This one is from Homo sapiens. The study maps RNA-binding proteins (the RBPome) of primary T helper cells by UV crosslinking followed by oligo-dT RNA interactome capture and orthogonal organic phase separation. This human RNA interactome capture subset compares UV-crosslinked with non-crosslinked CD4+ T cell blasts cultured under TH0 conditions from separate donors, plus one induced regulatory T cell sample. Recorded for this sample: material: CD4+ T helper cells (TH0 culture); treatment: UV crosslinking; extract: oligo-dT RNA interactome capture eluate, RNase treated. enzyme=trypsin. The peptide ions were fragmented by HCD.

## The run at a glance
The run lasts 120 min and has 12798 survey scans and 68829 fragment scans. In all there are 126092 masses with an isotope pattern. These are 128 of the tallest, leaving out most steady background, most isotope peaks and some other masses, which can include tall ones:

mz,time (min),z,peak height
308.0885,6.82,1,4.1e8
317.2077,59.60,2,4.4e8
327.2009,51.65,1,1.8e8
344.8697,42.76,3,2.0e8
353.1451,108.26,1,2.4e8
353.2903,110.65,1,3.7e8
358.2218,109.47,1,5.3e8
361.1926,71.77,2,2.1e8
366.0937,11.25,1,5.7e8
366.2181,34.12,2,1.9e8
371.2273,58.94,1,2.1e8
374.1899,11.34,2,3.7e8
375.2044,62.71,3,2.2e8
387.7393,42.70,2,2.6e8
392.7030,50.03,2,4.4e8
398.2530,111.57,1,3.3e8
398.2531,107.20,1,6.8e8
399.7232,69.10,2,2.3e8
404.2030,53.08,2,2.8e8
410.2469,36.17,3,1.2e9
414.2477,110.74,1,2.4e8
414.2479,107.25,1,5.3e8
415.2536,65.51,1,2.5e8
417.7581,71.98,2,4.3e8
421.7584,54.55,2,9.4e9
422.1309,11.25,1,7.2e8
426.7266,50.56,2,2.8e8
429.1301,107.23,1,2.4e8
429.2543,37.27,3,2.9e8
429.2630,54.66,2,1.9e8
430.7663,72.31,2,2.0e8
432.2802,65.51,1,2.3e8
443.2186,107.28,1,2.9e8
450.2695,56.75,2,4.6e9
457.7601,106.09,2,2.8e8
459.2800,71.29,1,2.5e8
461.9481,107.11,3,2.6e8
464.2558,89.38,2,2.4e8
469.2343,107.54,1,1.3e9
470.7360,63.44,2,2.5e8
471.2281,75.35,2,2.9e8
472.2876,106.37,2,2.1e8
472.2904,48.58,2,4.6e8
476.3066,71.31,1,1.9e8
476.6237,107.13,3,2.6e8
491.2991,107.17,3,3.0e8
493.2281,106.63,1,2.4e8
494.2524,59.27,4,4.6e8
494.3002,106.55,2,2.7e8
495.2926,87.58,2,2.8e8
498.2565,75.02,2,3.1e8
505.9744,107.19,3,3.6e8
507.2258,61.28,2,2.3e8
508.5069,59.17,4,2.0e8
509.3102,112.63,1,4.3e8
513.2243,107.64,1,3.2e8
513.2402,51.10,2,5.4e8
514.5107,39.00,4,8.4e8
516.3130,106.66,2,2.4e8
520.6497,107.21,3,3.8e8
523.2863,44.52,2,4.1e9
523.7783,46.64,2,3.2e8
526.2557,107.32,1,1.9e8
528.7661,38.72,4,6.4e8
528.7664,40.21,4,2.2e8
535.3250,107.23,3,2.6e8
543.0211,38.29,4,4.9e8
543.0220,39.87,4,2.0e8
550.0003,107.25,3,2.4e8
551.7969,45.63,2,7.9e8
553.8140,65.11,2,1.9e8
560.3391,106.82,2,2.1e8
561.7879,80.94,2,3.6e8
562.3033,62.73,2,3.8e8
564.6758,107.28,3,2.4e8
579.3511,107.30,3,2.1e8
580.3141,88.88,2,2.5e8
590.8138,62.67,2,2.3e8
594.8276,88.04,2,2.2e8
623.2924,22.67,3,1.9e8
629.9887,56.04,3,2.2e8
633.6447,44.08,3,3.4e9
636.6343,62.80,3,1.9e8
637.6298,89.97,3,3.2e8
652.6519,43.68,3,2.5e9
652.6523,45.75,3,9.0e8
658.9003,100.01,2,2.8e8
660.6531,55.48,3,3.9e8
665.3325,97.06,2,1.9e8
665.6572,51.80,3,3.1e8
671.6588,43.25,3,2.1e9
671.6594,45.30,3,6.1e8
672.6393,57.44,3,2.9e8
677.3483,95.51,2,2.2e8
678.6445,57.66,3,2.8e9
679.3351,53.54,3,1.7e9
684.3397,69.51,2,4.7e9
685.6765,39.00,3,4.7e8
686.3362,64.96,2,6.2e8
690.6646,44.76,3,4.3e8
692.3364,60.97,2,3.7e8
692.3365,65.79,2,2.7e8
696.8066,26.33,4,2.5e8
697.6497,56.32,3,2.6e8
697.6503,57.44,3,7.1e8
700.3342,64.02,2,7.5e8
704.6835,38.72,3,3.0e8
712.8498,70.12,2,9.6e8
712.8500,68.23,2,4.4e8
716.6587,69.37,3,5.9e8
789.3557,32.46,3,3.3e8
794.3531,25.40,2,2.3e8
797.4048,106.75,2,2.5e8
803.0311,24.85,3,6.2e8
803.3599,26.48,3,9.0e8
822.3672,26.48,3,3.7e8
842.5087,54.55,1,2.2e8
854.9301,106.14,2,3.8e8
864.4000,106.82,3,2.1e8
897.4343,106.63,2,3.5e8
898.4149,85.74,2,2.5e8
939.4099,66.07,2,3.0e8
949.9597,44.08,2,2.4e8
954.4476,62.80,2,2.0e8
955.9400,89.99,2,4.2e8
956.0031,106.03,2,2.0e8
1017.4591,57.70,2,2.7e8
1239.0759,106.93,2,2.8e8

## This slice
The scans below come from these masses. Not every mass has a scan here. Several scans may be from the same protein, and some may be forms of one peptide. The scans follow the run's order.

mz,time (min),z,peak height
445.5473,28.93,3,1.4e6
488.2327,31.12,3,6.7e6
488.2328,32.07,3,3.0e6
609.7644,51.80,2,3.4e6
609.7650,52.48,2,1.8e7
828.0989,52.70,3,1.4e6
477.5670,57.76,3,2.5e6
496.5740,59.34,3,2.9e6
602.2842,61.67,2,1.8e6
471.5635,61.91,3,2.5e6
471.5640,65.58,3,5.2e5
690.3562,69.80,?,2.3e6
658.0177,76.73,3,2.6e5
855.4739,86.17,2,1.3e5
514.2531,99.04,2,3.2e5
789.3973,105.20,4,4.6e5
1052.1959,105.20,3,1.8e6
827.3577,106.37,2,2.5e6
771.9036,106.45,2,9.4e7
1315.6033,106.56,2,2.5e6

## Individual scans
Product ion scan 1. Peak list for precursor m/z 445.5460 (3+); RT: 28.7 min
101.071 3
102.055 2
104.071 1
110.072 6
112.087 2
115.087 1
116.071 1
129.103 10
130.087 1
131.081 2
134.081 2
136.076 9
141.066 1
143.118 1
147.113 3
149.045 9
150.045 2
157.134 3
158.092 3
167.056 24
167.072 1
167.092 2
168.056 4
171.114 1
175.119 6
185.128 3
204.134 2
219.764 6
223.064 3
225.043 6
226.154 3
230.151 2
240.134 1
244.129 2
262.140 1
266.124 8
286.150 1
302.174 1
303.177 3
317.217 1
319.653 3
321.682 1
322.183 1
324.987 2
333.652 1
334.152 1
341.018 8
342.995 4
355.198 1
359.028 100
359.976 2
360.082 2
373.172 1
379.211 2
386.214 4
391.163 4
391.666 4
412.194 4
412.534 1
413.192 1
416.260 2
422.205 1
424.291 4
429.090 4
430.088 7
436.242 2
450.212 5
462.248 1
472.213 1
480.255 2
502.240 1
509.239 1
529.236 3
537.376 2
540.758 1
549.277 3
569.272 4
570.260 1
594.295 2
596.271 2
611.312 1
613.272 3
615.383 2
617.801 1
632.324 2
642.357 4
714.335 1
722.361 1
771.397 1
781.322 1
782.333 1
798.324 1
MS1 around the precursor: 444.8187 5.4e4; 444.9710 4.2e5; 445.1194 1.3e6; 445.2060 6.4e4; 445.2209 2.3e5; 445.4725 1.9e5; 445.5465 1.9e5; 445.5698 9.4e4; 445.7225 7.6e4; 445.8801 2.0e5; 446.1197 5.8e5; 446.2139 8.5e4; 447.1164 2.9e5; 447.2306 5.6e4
Fragment assignments: 175.119 = y1 +R, 303.177 = y2 +Q, 450.212 = y3 +M[Oxidation], 613.272 = y4 +Y, 266.124 = b2 +AH[Carbamidomethyl], 379.211 = b3 +L, 480.255 = b4 +T, 594.295 = b5 +N, 722.361 = b6 +Q, 158.092 = y1-NH3, 286.150 = y2-NH3, 386.214 = y3-CH4SO, 549.277 = y4-CH4SO, 462.248 = b4-H2O, 101.071 = imm Q, 110.072 = imm H, 112.087 = imm R-NH3, 136.076 = imm Y
Potential peptides:
1. AH[Carbamidomethyl]LTNQYM[Oxidation]QR (0.40)
2. [Carbamidomethyl]-AHLTNQYM[Oxidation]QR (0.35)
Same sequence; the site is what is uncertain.
Source protein: Polyadenylate-binding protein 1 (PABPC1, P11940) (or a close relative), if the peptide is right

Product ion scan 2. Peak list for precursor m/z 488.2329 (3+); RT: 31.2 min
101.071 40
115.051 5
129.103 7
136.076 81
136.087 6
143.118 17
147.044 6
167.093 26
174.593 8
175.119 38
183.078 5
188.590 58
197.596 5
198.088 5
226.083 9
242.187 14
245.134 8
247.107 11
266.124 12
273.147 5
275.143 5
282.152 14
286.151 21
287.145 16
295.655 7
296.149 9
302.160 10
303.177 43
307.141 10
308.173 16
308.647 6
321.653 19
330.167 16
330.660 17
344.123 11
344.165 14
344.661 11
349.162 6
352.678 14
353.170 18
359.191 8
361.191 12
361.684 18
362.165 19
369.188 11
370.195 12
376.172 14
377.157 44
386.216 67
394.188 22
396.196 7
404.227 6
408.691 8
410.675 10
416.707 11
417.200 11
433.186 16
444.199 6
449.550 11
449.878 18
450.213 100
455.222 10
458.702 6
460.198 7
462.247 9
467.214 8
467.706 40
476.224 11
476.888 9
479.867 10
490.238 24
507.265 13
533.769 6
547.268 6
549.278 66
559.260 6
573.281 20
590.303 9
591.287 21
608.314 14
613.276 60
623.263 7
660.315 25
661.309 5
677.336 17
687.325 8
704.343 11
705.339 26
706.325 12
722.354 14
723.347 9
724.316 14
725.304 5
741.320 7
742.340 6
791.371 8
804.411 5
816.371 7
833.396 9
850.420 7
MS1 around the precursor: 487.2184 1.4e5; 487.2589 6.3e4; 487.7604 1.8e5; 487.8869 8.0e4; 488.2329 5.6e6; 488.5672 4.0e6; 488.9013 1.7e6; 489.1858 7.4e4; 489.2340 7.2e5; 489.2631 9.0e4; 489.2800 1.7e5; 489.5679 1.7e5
Fragment assignments: 175.119 = y1 +R, 303.177 = y2 +Q, 450.213 = y3 +M[Oxidation], 613.276 = y4 +Y, 307.141 = y4 2+, 741.320 = y5 +Q, 394.188 = b3 +QAH[Carbamidomethyl], 197.596 = b3 2+, 507.265 = b4 +L, 608.314 = b5 +T, 722.354 = b6 +N, 361.684 = b6 2+, 850.420 = b7 +Q, 286.151 = y2-NH3, 386.216 = y3-CH4SO, 433.186 = y3-NH3, 549.278 = y4-CH4SO, 275.143 = y4-CH4SO 2+, 677.336 = y5-CH4SO, 724.316 = y5-NH3, 183.078 = b2-NH3, 376.172 = b3-H2O, 377.157 = b3-NH3, 188.590 = b3-H2O 2+, 490.238 = b4-NH3, 245.134 = b4-H2O 2+, 590.303 = b5-H2O, 591.287 = b5-NH3, 295.655 = b5-H2O 2+, 296.149 = b5-NH3 2+, 704.343 = b6-H2O, 705.339 = b6-NH3, 352.678 = b6-H2O 2+, 353.170 = b6-NH3 2+, 833.396 = b7-NH3, 416.707 = b7-H2O 2+, 417.200 = b7-NH3 2+, 101.071 = a1, 266.124 = internal AH[Carbamidomethyl], 308.173 = internal H[Carbamidomethyl]L, 136.076 = imm Y
Potential peptides:
1. QAH[Carbamidomethyl]LTNQYM[Oxidation]QR (0.65)
2. [Carbamidomethyl]-QAHLTNQYM[Oxidation]QR (0.10)
Same sequence; the site is what is uncertain.
Source protein: Polyadenylate-binding protein 1 (PABPC1, P11940), if the peptide is right

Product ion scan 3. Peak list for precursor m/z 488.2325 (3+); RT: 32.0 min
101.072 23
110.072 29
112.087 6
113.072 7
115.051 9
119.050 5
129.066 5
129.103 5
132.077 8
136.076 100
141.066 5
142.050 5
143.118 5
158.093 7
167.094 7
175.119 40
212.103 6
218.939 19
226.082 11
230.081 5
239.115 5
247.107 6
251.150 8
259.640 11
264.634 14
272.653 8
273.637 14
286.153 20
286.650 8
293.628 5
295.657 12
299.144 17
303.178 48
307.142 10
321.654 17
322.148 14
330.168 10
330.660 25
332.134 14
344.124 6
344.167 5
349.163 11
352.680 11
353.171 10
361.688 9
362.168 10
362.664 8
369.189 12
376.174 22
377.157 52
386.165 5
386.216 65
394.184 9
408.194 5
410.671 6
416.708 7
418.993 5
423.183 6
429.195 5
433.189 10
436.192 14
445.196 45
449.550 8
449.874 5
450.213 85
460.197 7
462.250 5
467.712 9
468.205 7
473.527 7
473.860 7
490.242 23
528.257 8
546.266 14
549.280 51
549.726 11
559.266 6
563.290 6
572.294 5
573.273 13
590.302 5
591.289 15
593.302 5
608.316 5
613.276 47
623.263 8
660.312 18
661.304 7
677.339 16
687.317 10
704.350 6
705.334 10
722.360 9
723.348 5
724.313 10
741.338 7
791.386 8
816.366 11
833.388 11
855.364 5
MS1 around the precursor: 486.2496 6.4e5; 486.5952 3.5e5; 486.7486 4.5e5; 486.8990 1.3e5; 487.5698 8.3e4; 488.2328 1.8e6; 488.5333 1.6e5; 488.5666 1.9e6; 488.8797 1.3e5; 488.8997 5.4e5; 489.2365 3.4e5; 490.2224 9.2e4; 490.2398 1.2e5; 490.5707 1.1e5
Fragment assignments: 175.119 = y1 +R, 303.178 = y2 +Q, 450.213 = y3 +M[Oxidation], 613.276 = y4 +Y, 307.142 = y4 2+, 741.338 = y5 +Q, 394.184 = b3 +QAH[Carbamidomethyl], 608.316 = b5 +LT, 722.360 = b6 +N, 361.688 = b6 2+, 158.093 = y1-NH3, 286.153 = y2-NH3, 386.216 = y3-CH4SO, 433.189 = y3-NH3, 549.280 = y4-CH4SO, 677.339 = y5-CH4SO, 724.313 = y5-NH3, 376.174 = b3-H2O, 377.157 = b3-NH3, 490.242 = b4-NH3, 590.302 = b5-H2O, 591.289 = b5-NH3, 295.657 = b5-H2O 2+, 704.350 = b6-H2O, 705.334 = b6-NH3, 352.680 = b6-H2O 2+, 353.171 = b6-NH3 2+, 833.388 = b7-NH3, 416.708 = b7-H2O 2+, 101.072 = a1, 110.072 = imm H, 112.087 = imm R-NH3, 136.076 = imm Y
Potential peptides:
1. QAH[Carbamidomethyl]LTNQYM[Oxidation]QR (0.65)
Source protein: Polyadenylate-binding protein 1 (PABPC1, P11940), if the peptide is right

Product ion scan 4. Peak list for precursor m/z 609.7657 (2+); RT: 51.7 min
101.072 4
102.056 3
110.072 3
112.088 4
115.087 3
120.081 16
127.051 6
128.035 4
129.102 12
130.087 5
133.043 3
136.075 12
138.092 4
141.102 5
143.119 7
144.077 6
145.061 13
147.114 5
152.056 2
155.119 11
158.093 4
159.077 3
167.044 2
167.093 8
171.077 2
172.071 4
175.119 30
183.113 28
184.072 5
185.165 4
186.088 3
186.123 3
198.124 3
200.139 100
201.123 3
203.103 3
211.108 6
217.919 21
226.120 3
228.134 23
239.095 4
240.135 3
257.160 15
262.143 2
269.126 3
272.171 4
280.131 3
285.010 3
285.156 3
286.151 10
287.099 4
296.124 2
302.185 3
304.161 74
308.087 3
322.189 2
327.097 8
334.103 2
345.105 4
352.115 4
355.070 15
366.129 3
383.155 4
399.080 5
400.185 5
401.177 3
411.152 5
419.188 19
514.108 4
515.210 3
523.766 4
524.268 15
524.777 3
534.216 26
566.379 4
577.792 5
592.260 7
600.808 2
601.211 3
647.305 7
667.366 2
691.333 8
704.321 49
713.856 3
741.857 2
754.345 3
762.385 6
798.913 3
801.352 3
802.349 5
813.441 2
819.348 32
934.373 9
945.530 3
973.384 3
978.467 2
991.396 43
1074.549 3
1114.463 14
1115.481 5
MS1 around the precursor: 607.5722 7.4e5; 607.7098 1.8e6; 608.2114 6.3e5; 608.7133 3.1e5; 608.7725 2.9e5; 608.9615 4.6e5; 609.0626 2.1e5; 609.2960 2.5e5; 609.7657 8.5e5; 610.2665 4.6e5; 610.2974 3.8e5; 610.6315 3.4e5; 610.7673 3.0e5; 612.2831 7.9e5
Fragment assignments: 175.119 = y1 +R, 304.161 = y2 +E, 419.188 = y3 +D, 534.216 = y4 +D, 647.305 = y5 +I, 704.321 = y6 +G, 819.348 = y7 +D, 991.396 = y8 +D[Carbamidomethyl], 228.134 = b2 +NL, 400.185 = b3 +D[Carbamidomethyl], 515.210 = b4 +D, 158.093 = y1-NH3, 286.151 = y2-H2O, 401.177 = y3-H2O, 973.384 = y8-H2O, 211.108 = b2-NH3, 383.155 = b3-NH3, 200.139 = a2, 345.105 = internal D[Carbamidomethyl]DG, 102.056 = imm E, 112.088 = imm R-NH3
Potential peptides:
1. NLD[Carbamidomethyl]DGIDDER (0.90)
Source protein: Polyadenylate-binding protein 1 (PABPC1, P11940) (or a close relative)

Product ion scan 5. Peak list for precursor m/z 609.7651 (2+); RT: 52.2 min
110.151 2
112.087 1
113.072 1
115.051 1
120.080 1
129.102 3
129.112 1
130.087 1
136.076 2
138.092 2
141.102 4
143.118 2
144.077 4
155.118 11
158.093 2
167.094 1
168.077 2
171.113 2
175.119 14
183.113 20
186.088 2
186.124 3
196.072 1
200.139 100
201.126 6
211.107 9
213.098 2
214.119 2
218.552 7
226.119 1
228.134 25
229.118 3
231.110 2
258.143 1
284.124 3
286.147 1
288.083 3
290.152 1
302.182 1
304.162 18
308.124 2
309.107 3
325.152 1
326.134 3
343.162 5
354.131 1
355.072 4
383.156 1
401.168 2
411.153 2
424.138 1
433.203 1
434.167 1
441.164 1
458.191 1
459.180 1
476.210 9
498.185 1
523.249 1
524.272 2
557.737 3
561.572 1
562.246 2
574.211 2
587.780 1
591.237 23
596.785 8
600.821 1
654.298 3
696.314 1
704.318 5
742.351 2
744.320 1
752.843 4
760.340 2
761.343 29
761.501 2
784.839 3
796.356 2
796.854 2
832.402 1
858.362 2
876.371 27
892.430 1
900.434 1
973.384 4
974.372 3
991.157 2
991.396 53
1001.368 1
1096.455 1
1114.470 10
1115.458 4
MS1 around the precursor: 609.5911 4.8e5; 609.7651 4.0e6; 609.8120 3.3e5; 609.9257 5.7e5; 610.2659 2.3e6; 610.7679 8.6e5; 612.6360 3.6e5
The same precursor as scan 4. A modification may sit on another residue here, which would move the fragments between the two sites. Shared peaks include that scan's b2, y1, y2 and y8.
Fragment assignments: 175.119 = y1 +R, 304.162 = y2 +E, 476.210 = y3 +D[Carbamidomethyl], 591.237 = y4 +D, 704.318 = y5 +I, 761.343 = y6 +G, 876.371 = y7 +D, 991.396 = y8 +D, 228.134 = b2 +NL, 343.162 = b3 +D, 458.191 = b4 +D, 158.093 = y1-NH3, 286.147 = y2-H2O, 459.180 = y3-NH3, 574.211 = y4-NH3, 744.320 = y6-NH3, 858.362 = y7-H2O, 973.384 = y8-H2O, 974.372 = y8-NH3, 211.107 = b2-NH3, 325.152 = b3-H2O, 326.134 = b3-NH3, 441.164 = b4-NH3, 498.185 = b5-NH3, 200.139 = a2, 143.118 = internal GI-CO, 171.113 = internal GI, 229.118 = internal LD, 288.083 = internal DD[Carbamidomethyl], 401.168 = internal IDD[Carbamidomethyl], 112.087 = imm R-NH3, 129.112 = imm R
Potential peptides:
1. NLDDGIDD[Carbamidomethyl]ER (0.75)
Source protein: Polyadenylate-binding protein 1 (PABPC1, P11940) (or a close relative), if the peptide is right

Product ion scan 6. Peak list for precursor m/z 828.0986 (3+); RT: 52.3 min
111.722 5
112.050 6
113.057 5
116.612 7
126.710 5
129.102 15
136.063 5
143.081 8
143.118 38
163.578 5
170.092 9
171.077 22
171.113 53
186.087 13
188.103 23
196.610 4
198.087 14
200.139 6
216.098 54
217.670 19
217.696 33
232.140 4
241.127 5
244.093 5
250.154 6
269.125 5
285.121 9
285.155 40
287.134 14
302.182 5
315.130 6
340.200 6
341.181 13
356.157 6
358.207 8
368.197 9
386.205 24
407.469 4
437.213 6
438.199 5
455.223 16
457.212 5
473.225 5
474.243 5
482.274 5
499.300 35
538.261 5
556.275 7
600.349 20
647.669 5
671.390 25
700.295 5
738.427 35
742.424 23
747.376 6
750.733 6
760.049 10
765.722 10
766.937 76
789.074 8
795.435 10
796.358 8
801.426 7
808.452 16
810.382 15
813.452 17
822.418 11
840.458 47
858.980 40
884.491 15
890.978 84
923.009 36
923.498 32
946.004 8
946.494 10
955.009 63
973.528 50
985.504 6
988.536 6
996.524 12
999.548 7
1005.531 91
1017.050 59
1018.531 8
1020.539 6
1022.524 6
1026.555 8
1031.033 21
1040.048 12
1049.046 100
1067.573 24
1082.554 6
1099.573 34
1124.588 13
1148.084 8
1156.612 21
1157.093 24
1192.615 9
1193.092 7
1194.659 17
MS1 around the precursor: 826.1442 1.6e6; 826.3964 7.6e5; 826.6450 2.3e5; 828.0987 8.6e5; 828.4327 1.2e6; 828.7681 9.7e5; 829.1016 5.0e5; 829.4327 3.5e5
Fragment assignments: 358.207 = y7 2+, 999.548 = y11, 840.458 = y18 2+, 890.978 = y19 2+ +T, 955.009 = y20 2+ +Q, 1005.531 = y21 2+ +T, 1049.046 = y22 2+ +S, 1099.573 = y23 2+ +T, 171.113 = b2 +VA, 285.155 = b3 +N, 386.205 = b4 +T, 946.004 = y20-H2O 2+, 946.494 = y20-NH3 2+, 996.524 = y21-H2O 2+, 1040.048 = y22-H2O 2+, 1148.084 = y24-NH3 2+, 368.197 = b4-H2O, 455.223 = b5-H2O, 556.275 = b6-H2O, 143.118 = a2, 822.418 = precursor-NH3 3+, 269.125 = internal ANT-H2O, 287.134 = internal ANT, 341.181 = internal AATP
Potential peptides:
1. VANTSTQTMGPRPAAAAAAATPAVRT (0.90)
Source protein: Polyadenylate-binding protein 1 (PABPC1, P11940)

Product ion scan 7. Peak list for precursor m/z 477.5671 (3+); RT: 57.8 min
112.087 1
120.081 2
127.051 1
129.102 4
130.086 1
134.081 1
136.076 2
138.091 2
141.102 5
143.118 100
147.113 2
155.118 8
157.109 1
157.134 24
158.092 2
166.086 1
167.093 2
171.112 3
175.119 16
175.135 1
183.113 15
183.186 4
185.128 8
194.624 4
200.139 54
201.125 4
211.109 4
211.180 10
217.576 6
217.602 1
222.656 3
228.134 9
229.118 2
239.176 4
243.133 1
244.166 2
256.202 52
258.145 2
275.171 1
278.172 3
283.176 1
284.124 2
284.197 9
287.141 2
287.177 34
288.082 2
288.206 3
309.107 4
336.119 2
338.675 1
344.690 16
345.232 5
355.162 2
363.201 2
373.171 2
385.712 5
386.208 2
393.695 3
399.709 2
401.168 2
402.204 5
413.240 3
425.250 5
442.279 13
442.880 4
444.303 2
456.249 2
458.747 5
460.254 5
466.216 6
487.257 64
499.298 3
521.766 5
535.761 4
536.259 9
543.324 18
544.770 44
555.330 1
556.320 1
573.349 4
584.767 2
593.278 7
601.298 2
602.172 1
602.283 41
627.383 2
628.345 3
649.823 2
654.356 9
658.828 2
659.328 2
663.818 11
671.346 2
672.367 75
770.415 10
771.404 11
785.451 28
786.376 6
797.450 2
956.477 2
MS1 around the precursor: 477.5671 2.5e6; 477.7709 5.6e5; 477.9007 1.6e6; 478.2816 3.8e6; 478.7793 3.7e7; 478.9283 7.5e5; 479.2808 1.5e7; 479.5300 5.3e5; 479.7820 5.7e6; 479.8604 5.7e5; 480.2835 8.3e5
Fragment assignments: 175.119 = y1 +R, 288.206 = y2 +L, 444.303 = y3 +R, 222.656 = y3 2+, 573.349 = y4 +E, 287.177 = y4 2+, 344.690 = y5 2+ +D, 402.204 = y6 2+ +D, 458.747 = y7 2+ +I, 487.257 = y8 2+ +G, 544.770 = y9 2+ +D, 602.283 = y10 2+ +D, 658.828 = y11 2+ +L, 228.134 = b2 +NL, 157.109 = y1-H2O, 158.092 = y1-NH3, 555.330 = y4-H2O, 556.320 = y4-NH3, 278.172 = y4-H2O 2+, 671.346 = y5-NH3, 786.376 = y6-NH3, 393.695 = y6-NH3 2+, 956.477 = y8-NH3, 535.761 = y9-H2O 2+, 536.259 = y9-NH3 2+, 593.278 = y10-H2O 2+, 649.823 = y11-H2O 2+, 211.109 = b2-NH3, 200.139 = a2, 288.082 = internal DDG, 401.168 = internal LDDG, 112.087 = imm R-NH3, 659.328 = y11 2+ isotope
Potential peptides:
1. NLDDGIDDERLR (0.99)
Source protein: Polyadenylate-binding protein 1 (PABPC1, P11940) (or a close relative)

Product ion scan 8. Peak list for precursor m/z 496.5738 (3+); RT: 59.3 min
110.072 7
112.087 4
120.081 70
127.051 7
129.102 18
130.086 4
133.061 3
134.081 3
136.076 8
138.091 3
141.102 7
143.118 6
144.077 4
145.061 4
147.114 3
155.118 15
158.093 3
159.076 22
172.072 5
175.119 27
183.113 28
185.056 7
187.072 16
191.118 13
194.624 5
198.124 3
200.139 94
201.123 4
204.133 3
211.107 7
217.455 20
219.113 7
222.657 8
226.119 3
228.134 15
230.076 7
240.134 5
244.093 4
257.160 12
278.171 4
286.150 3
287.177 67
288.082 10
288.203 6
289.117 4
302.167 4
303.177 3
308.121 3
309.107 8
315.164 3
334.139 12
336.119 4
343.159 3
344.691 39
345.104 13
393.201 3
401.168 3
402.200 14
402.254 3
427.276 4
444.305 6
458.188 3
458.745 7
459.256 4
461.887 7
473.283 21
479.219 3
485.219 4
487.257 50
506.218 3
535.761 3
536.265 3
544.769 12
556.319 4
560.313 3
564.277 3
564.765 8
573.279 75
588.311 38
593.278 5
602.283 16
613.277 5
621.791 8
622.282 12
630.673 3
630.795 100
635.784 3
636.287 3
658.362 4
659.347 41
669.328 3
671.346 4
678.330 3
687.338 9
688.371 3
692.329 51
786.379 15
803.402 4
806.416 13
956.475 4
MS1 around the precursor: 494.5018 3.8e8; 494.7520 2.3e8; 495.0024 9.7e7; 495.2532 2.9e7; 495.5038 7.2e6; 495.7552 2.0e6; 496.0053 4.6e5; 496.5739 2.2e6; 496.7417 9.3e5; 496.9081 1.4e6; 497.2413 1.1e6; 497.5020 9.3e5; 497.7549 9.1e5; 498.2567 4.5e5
Relative to scan 7, this peptide measures about 57.02 Da heavier. Recurring here: scan 7's y2, y3, y3 2+, y4 2+, y5 2+, y6 2+, y7 2+ and y8 2+. Shifted by that mass, divided by the ion's charge: scan 7's y9 2+ to 573.279, y10 2+ to 630.795, y11 2+ to 687.338.
Fragment assignments: 175.119 = y1 +R, 288.203 = y2 +L, 444.305 = y3 +R, 222.657 = y3 2+, 287.177 = y4 2+ +E, 688.371 = y5 +D, 344.691 = y5 2+, 803.402 = y6 +D, 402.200 = y6 2+, 458.745 = y7 2+ +I, 487.257 = y8 2+ +G, 573.279 = y9 2+ +D[Carbamidomethyl], 630.795 = y10 2+ +D, 687.338 = y11 2+ +L, 228.134 = b2 +NL, 343.159 = b3 +D, 158.093 = y1-NH3, 427.276 = y3-NH3, 556.319 = y4-NH3, 278.171 = y4-H2O 2+, 671.346 = y5-NH3, 786.379 = y6-NH3, 393.201 = y6-H2O 2+, 956.475 = y8-NH3, 564.277 = y9-H2O 2+, 564.765 = y9-NH3 2+, 621.791 = y10-H2O 2+, 622.282 = y10-NH3 2+, 678.330 = y11-H2O 2+, 211.107 = b2-NH3, 200.139 = a2, 315.164 = a3, 230.076 = internal D[Carbamidomethyl]G, 286.150 = internal ER, 288.082 = internal DD[Carbamidomethyl], 345.104 = internal DD[Carbamidomethyl]G, 401.168 = internal LDD[Carbamidomethyl], 458.188 = internal LDD[Carbamidomethyl]G, 112.087 = imm R-NH3
Potential peptides:
1. NLDD[Carbamidomethyl]GIDDERLR (0.70)
Source protein: Polyadenylate-binding protein 1 (PABPC1, P11940) (or a close relative), if the peptide is right

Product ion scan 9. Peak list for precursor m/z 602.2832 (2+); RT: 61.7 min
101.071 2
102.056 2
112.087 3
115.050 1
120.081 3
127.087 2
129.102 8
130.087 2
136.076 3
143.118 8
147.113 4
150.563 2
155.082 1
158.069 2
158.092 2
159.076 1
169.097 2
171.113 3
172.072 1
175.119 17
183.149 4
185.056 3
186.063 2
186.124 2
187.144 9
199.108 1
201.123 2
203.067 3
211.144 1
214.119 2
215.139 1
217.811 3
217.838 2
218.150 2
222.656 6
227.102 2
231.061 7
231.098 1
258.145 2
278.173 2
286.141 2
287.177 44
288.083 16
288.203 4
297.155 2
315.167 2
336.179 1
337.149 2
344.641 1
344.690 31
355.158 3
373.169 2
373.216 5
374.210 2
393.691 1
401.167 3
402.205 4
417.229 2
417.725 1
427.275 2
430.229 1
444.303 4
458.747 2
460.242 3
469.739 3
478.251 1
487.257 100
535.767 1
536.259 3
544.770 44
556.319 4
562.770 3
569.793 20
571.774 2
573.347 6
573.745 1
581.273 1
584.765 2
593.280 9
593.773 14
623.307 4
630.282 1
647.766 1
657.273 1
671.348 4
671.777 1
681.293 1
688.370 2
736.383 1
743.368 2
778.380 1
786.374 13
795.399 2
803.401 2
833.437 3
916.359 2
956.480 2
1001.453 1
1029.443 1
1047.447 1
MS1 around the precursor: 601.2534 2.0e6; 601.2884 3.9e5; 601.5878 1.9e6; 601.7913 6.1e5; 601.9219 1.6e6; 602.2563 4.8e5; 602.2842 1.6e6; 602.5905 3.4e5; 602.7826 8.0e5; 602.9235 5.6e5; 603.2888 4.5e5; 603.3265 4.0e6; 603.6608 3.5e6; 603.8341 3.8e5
Relative to scan 7, this peptide measures about 227.13 Da lighter. The peaks in common include scan 7's y2, y3, y4, y5 2+, y6 2+, y7 2+, y8 2+ and y9 2+.
Fragment assignments: 175.119 = y1 +R, 288.203 = y2 +L, 444.303 = y3 +R, 573.347 = y4 +E, 688.370 = y5 +D, 344.690 = y5 2+, 803.401 = y6 +D, 402.205 = y6 2+, 458.747 = y7 2+ +I, 487.257 = y8 2+ +G, 544.770 = y9 2+ +D, 231.061 = b2 +DD, 288.083 = b3 +G, 401.167 = b4 +I, 916.359 = b8, 1029.443 = b9 +L, 158.092 = y1-NH3, 427.275 = y3-NH3, 556.319 = y4-NH3, 671.348 = y5-NH3, 336.179 = y5-NH3 2+, 786.374 = y6-NH3, 393.691 = y6-NH3 2+, 956.480 = y8-NH3, 478.251 = y8-H2O 2+, 535.767 = y9-H2O 2+, 536.259 = y9-NH3 2+, 203.067 = a2, 373.169 = a4, 1001.453 = a9, 593.280 = precursor-H2O 2+, 593.773 = precursor-NH3 2+, 143.118 = internal GI-CO, 171.113 = internal GI, 286.141 = internal DGI, 102.056 = imm E, 112.087 = imm R-NH3
Potential peptides:
1. DDGIDDERLR (0.99)
Source protein: Polyadenylate-binding protein 1 (PABPC1, P11940) (or a close relative)

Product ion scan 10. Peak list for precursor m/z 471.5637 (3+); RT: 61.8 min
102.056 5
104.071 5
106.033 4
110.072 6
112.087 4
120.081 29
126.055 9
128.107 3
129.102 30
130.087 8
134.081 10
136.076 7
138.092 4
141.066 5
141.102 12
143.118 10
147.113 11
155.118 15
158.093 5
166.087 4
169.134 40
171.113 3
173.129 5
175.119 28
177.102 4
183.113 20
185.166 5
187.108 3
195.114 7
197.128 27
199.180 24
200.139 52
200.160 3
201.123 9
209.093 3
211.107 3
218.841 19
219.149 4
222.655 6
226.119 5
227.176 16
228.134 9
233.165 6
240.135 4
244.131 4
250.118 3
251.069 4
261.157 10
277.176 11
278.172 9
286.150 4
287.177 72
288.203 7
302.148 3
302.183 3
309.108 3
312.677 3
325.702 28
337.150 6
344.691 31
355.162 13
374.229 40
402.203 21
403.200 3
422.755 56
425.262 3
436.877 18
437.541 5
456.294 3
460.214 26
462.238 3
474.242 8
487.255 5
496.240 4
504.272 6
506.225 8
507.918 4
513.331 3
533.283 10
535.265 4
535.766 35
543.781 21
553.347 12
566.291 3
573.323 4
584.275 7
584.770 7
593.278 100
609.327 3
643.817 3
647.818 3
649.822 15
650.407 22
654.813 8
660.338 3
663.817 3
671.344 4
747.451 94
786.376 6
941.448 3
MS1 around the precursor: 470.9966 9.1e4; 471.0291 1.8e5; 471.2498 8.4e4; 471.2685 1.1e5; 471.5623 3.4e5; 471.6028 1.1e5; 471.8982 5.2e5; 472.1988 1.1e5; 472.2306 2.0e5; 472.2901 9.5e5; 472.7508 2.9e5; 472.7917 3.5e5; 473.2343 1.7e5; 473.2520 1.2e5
Compared with scan 7, this peptide measures about 18.01 Da lighter. Recurring here: that scan's b2, y1, y2, y3 2+, y4 2+, y5 2+, y6 2+ and y8 2+. Moved by the same mass, divided by the ion's charge: that scan's y9 2+ to 535.766, y10 2+ to 593.278, y11 2+ to 649.822.
Fragment assignments: 175.119 = y1 +R, 288.203 = y2 +L, 222.655 = y3 2+ +R, 287.177 = y4 2+ +E, 344.691 = y5 2+ +D, 402.203 = y6 2+ +D, 487.255 = y8 2+ +GI, 535.766 = y9 2+ +D[Dehydrated], 593.278 = y10 2+ +D, 649.822 = y11 2+ +L, 228.134 = b2 +NL, 158.093 = y1-NH3, 278.172 = y4-H2O 2+, 671.344 = y5-NH3, 786.376 = y6-NH3, 584.275 = y10-H2O 2+, 584.770 = y10-NH3 2+, 211.107 = b2-NH3, 200.139 = a2, 102.056 = imm E, 112.087 = imm R-NH3
Potential peptides:
1. NLDD[Dehydrated]GIDDERLR (0.90)
Source protein: Polyadenylate-binding protein 1 (PABPC1, P11940) (or a close relative)

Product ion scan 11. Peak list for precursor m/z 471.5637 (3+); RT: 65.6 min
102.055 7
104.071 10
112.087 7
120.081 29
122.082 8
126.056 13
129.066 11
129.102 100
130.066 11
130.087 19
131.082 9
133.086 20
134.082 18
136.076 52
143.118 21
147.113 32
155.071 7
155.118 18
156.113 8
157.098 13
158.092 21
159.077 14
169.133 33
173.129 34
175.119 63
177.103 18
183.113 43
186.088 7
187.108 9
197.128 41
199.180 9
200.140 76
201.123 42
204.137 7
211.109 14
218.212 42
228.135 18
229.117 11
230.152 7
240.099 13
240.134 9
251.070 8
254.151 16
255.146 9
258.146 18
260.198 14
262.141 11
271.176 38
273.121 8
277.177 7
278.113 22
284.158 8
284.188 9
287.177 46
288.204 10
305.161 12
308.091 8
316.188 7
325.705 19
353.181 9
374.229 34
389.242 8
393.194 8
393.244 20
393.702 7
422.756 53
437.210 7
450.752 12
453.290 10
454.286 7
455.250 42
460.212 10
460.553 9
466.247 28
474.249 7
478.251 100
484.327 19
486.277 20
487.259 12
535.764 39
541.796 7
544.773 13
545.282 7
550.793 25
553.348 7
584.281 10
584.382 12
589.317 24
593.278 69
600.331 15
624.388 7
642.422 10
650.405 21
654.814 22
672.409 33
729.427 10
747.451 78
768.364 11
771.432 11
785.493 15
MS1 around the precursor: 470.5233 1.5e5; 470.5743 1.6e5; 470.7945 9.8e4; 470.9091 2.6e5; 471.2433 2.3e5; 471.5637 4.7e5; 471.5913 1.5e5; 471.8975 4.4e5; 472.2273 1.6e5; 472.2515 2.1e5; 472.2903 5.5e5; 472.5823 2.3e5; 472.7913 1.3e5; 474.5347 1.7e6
Fragment assignments: no ion series assigned
Potential peptides: none found

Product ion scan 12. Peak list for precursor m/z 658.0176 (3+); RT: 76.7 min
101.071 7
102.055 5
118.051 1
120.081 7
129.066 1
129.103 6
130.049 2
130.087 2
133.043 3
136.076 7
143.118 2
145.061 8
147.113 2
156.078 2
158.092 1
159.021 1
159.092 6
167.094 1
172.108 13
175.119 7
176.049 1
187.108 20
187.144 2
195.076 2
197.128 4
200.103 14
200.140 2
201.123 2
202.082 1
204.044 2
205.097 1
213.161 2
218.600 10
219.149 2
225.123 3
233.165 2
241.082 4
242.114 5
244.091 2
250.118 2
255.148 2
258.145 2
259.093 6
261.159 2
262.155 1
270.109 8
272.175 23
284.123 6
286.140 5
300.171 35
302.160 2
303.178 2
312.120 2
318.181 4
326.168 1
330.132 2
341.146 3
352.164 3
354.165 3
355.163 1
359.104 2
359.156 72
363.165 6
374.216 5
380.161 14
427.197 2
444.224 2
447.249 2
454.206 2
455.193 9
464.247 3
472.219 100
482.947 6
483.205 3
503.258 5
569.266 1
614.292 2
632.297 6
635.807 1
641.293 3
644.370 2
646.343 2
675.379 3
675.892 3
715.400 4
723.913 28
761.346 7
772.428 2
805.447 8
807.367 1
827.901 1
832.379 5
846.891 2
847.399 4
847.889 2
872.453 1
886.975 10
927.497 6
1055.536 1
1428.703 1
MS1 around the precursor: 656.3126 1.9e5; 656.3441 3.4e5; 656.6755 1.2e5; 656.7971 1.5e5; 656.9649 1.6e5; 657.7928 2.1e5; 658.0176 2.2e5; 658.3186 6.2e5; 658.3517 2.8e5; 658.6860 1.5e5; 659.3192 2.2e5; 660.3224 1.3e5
Fragment assignments: 175.119 = y1 +R, 272.175 = y2 +P, 675.379 = y12 2+, 723.913 = y13 2+ +P, 805.447 = y14 2+ +Y, 886.975 = y15 2+ +Y, 129.066 = b1 +[Carbamidomethyl]-A, 200.103 = b2 +A, 363.165 = b3 +Y, 807.367 = b7, 158.092 = y1-NH3, 255.148 = y2-NH3, 715.400 = y13-NH3 2+, 101.071 = a1, 172.108 = a2, 136.076 = imm Y
Potential peptides:
1. [Carbamidomethyl]-AAYYPPSQIAQLRPSPR (0.85)
Source protein: Polyadenylate-binding protein 1 (PABPC1, P11940)

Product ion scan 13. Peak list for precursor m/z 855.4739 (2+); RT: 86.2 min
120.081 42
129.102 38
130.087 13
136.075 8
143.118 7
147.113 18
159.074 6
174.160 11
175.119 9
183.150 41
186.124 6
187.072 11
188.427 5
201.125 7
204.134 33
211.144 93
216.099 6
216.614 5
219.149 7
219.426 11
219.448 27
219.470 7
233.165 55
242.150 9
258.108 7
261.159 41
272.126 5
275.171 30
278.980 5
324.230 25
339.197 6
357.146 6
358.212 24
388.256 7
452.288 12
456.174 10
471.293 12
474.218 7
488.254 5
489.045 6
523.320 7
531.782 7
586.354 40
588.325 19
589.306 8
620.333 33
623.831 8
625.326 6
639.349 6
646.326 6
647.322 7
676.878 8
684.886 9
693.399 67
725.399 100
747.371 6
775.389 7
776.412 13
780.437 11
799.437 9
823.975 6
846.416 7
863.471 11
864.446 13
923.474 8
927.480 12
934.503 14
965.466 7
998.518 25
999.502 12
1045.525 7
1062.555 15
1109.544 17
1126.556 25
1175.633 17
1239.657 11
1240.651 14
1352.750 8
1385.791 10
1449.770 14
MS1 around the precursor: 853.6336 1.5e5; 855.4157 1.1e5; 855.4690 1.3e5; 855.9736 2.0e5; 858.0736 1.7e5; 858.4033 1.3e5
Fragment assignments: 147.113 = y1 +K, 204.134 = y2 +G, 275.171 = y3 +A, 388.256 = y4 +L, 586.354 = y6 +PT, 780.437 = y7 +H[Carbamidomethyl], 927.480 = y8 +M[Oxidation], 998.518 = y9 +A, 1126.556 = y10 +Q, 1239.657 = y11 +I, 620.333 = y11 2+, 1352.750 = y12 +L, 676.878 = y12 2+, 1449.770 = y13 +P, 725.399 = y13 2+, 261.159 = b2 +LF, 358.212 = b3 +P, 471.293 = b4 +L, 129.102 = y1-H2O, 130.087 = y1-NH3, 186.124 = y2-H2O, 863.471 = y8-CH4SO, 1109.544 = y10-NH3, 1385.791 = y13-CH4SO, 693.399 = y13-CH4SO 2+, 233.165 = a2, 183.150 = internal PL-CO, 211.144 = internal PL, 242.150 = internal IQ, 324.230 = internal PLI, 452.288 = internal PLIQ, 120.081 = imm F, 1240.651 = y11 isotope
Potential peptides:
1. LFPLIQAM[Oxidation]H[Carbamidomethyl]PTLAGK (0.90)
Source protein: Polyadenylate-binding protein 1 (PABPC1, P11940) (or a close relative)

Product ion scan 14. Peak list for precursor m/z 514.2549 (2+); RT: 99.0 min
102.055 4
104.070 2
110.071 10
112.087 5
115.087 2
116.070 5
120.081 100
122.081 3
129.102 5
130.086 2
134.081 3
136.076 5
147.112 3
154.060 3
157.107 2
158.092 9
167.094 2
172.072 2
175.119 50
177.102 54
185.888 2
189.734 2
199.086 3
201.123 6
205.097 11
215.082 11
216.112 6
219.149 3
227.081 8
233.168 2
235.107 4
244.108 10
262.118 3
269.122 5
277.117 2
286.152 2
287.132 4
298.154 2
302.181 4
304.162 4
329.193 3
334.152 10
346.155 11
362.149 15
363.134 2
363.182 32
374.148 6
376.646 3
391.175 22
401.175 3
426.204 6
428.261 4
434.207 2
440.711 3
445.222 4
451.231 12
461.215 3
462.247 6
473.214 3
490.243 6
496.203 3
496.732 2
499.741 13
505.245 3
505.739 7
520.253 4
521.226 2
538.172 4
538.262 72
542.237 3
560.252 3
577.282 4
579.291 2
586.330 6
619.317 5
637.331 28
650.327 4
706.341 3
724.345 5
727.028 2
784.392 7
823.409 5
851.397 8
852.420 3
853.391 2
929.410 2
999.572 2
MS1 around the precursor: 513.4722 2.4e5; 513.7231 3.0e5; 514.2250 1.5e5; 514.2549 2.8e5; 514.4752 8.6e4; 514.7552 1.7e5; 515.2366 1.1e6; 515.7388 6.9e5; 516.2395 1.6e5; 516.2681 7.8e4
Fragment assignments: no ion series assigned
Potential peptides: no peptide assigned

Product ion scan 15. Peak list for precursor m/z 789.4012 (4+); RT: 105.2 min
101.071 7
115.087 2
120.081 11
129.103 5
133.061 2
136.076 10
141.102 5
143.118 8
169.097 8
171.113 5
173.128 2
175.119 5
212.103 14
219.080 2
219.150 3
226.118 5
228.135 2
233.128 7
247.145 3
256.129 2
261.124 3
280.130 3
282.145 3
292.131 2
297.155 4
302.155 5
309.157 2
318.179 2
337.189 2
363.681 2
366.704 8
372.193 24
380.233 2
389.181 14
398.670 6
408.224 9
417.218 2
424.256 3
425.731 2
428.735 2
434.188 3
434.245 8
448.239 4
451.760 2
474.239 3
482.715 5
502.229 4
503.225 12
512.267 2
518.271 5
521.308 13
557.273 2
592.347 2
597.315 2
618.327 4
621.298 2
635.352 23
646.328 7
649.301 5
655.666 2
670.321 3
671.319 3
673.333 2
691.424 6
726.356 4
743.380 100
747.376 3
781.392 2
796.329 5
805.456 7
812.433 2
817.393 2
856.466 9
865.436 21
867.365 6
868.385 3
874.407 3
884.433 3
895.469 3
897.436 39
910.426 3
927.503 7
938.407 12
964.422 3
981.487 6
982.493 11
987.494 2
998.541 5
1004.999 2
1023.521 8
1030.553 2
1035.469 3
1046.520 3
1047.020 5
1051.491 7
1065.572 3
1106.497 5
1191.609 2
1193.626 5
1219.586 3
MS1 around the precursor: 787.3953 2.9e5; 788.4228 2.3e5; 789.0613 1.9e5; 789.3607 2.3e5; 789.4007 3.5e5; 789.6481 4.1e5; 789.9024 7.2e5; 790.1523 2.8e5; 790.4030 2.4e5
Fragment assignments: 175.119 = y1 +R, 417.218 = y3 +QN, 518.271 = y4 +T, 646.328 = y5 +Q, 743.380 = y6 +P, 372.193 = y6 2+, 856.466 = y7 +I, 428.735 = y7 2+, 927.503 = y8 +A, 998.541 = y9 +A, 897.436 = y16 2+, 981.487 = y18 2+ +PA, 171.113 = b2 +AV, 805.456 = b8, 1065.572 = b10 +PY, 1193.626 = b11 +Q, 726.356 = y6-NH3, 363.681 = y6-NH3 2+, 865.436 = y16-CH4SO 2+, 143.118 = a2, 141.102 = internal PA-CO, 169.097 = internal PA, 212.103 = internal PN, 219.080 = internal M[Oxidation]A, 226.118 = internal QP, 228.135 = internal IN, 233.128 = internal PY-CO, 261.124 = internal PY, 282.145 = internal PPS, 292.131 = internal YQ, 297.155 = internal QPA, 309.157 = internal PNP, 389.181 = internal PYQ, 408.224 = internal VPNP, 424.256 = internal NPVI, 502.229 = internal PPSGY, 503.225 = internal NPYQ, 521.308 = internal PNPVI, 557.273 = internal PYQPA, 635.352 = internal PNPVIN, 649.301 = internal PPSGYF, 101.071 = imm Q, 120.081 = imm F, 136.076 = imm Y
Potential peptides:
1. AVPNPVINPYQPAPPSGYFM[Oxidation]AAIPQTQNR (0.99)
Source protein: Polyadenylate-binding protein 1 (PABPC1, P11940)

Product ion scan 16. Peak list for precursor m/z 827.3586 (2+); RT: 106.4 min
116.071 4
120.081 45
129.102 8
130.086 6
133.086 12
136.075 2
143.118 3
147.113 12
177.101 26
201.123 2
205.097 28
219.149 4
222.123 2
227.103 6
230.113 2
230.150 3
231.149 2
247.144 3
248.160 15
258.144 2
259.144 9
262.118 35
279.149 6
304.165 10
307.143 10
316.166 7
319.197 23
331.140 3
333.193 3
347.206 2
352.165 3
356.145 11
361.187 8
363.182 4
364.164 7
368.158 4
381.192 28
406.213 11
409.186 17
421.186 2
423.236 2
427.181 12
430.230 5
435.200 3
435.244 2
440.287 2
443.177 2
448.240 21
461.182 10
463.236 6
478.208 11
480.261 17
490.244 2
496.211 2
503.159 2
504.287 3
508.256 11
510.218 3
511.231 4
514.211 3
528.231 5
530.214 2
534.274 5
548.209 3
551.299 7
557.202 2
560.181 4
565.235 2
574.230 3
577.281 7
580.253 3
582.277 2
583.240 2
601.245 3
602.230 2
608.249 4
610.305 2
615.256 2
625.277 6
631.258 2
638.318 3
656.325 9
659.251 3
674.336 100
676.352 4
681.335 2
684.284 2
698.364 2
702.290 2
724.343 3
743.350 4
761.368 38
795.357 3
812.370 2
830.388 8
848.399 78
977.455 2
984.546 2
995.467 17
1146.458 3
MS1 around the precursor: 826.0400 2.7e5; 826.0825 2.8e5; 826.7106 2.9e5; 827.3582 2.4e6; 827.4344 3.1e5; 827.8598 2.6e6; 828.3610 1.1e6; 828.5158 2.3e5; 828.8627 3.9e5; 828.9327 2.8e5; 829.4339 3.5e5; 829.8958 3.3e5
Fragment assignments: 147.113 = y1 +K, 248.160 = y2 +T, 319.197 = y3 +A, 448.240 = y4 +E, 577.281 = y5 +E, 674.336 = y6 +P, 761.368 = y7 +S, 381.192 = y7 2+, 848.399 = y8 +S, 995.467 = y9 +F, 1146.458 = y10 +C[Trioxidation], 205.097 = b2 +GF, 262.118 = b3 +G, 409.186 = b4 +F, 508.256 = b5 +V, 659.251 = b6 +C[Trioxidation], 129.102 = y1-H2O, 130.086 = y1-NH3, 230.150 = y2-H2O, 430.230 = y4-H2O, 656.325 = y6-H2O, 743.350 = y7-H2O, 830.388 = y8-H2O, 977.455 = y9-H2O, 490.244 = b5-H2O, 177.101 = a2, 480.261 = a5, 631.258 = a6, 219.149 = internal FV-CO, 227.103 = internal PE, 247.144 = internal FV, 304.165 = internal GFV, 352.165 = internal FGF, 356.145 = internal PEE, 427.181 = internal PEEA, 443.177 = internal SPEE, 528.231 = internal PEEAT, 120.081 = imm F
Potential peptides:
1. GFGFVC[Trioxidation]FSSPEEATK (0.90)
Source protein: Polyadenylate-binding protein 1 (PABPC1, P11940) (or a close relative)

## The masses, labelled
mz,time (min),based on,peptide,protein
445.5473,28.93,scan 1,AH[Carbamidomethyl]LTNQYM[Oxidation]QR (only a guess),"PABPC1 (or a close relative), if the peptide is right"
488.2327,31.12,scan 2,QAH[Carbamidomethyl]LTNQYM[Oxidation]QR (uncertain),"PABPC1, if the peptide is right"
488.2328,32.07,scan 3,QAH[Carbamidomethyl]LTNQYM[Oxidation]QR (uncertain),"PABPC1, if the peptide is right"
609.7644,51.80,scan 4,NLD[Carbamidomethyl]DGIDDER,PABPC1 (or a close relative)
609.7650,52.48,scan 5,NLDDGIDD[Carbamidomethyl]ER (uncertain),"PABPC1 (or a close relative), if the peptide is right"
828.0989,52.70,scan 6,VANTSTQTMGPRPAAAAAAATPAVRT,PABPC1
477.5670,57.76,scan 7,NLDDGIDDERLR,PABPC1 (or a close relative)
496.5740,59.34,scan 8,NLDD[Carbamidomethyl]GIDDERLR (uncertain),"PABPC1 (or a close relative), if the peptide is right"
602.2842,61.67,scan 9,DDGIDDERLR,PABPC1 (or a close relative)
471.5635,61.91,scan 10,NLDD[Dehydrated]GIDDERLR,PABPC1 (or a close relative)
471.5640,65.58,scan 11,no label,-
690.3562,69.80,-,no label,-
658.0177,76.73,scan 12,[Carbamidomethyl]-AAYYPPSQIAQLRPSPR,PABPC1
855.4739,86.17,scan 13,LFPLIQAM[Oxidation]H[Carbamidomethyl]PTLAGK,PABPC1 (or a close relative)
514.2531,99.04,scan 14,no label,-
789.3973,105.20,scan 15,AVPNPVINPYQPAPPSGYFM[Oxidation]AAIPQTQNR,PABPC1
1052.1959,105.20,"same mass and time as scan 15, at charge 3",AVPNPVINPYQPAPPSGYFM[Oxidation]AAIPQTQNR,PABPC1
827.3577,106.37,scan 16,GFGFVC[Trioxidation]FSSPEEATK,PABPC1 (or a close relative)
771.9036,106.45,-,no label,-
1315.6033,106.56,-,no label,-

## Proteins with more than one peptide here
- Scans 4, 6, 7, 9, 10, 12, 13, 15 and 16: 8 peptides of Polyadenylate-binding protein 1 (PABPC1, P11940). These scans cover residues 300-311, 334-348, 391-436, 482-507 and 566-580 of its 636 residues. 5 of the peptides could also come from a close relative. Scans 1, 2, 3, 5 and 8 may belong here too.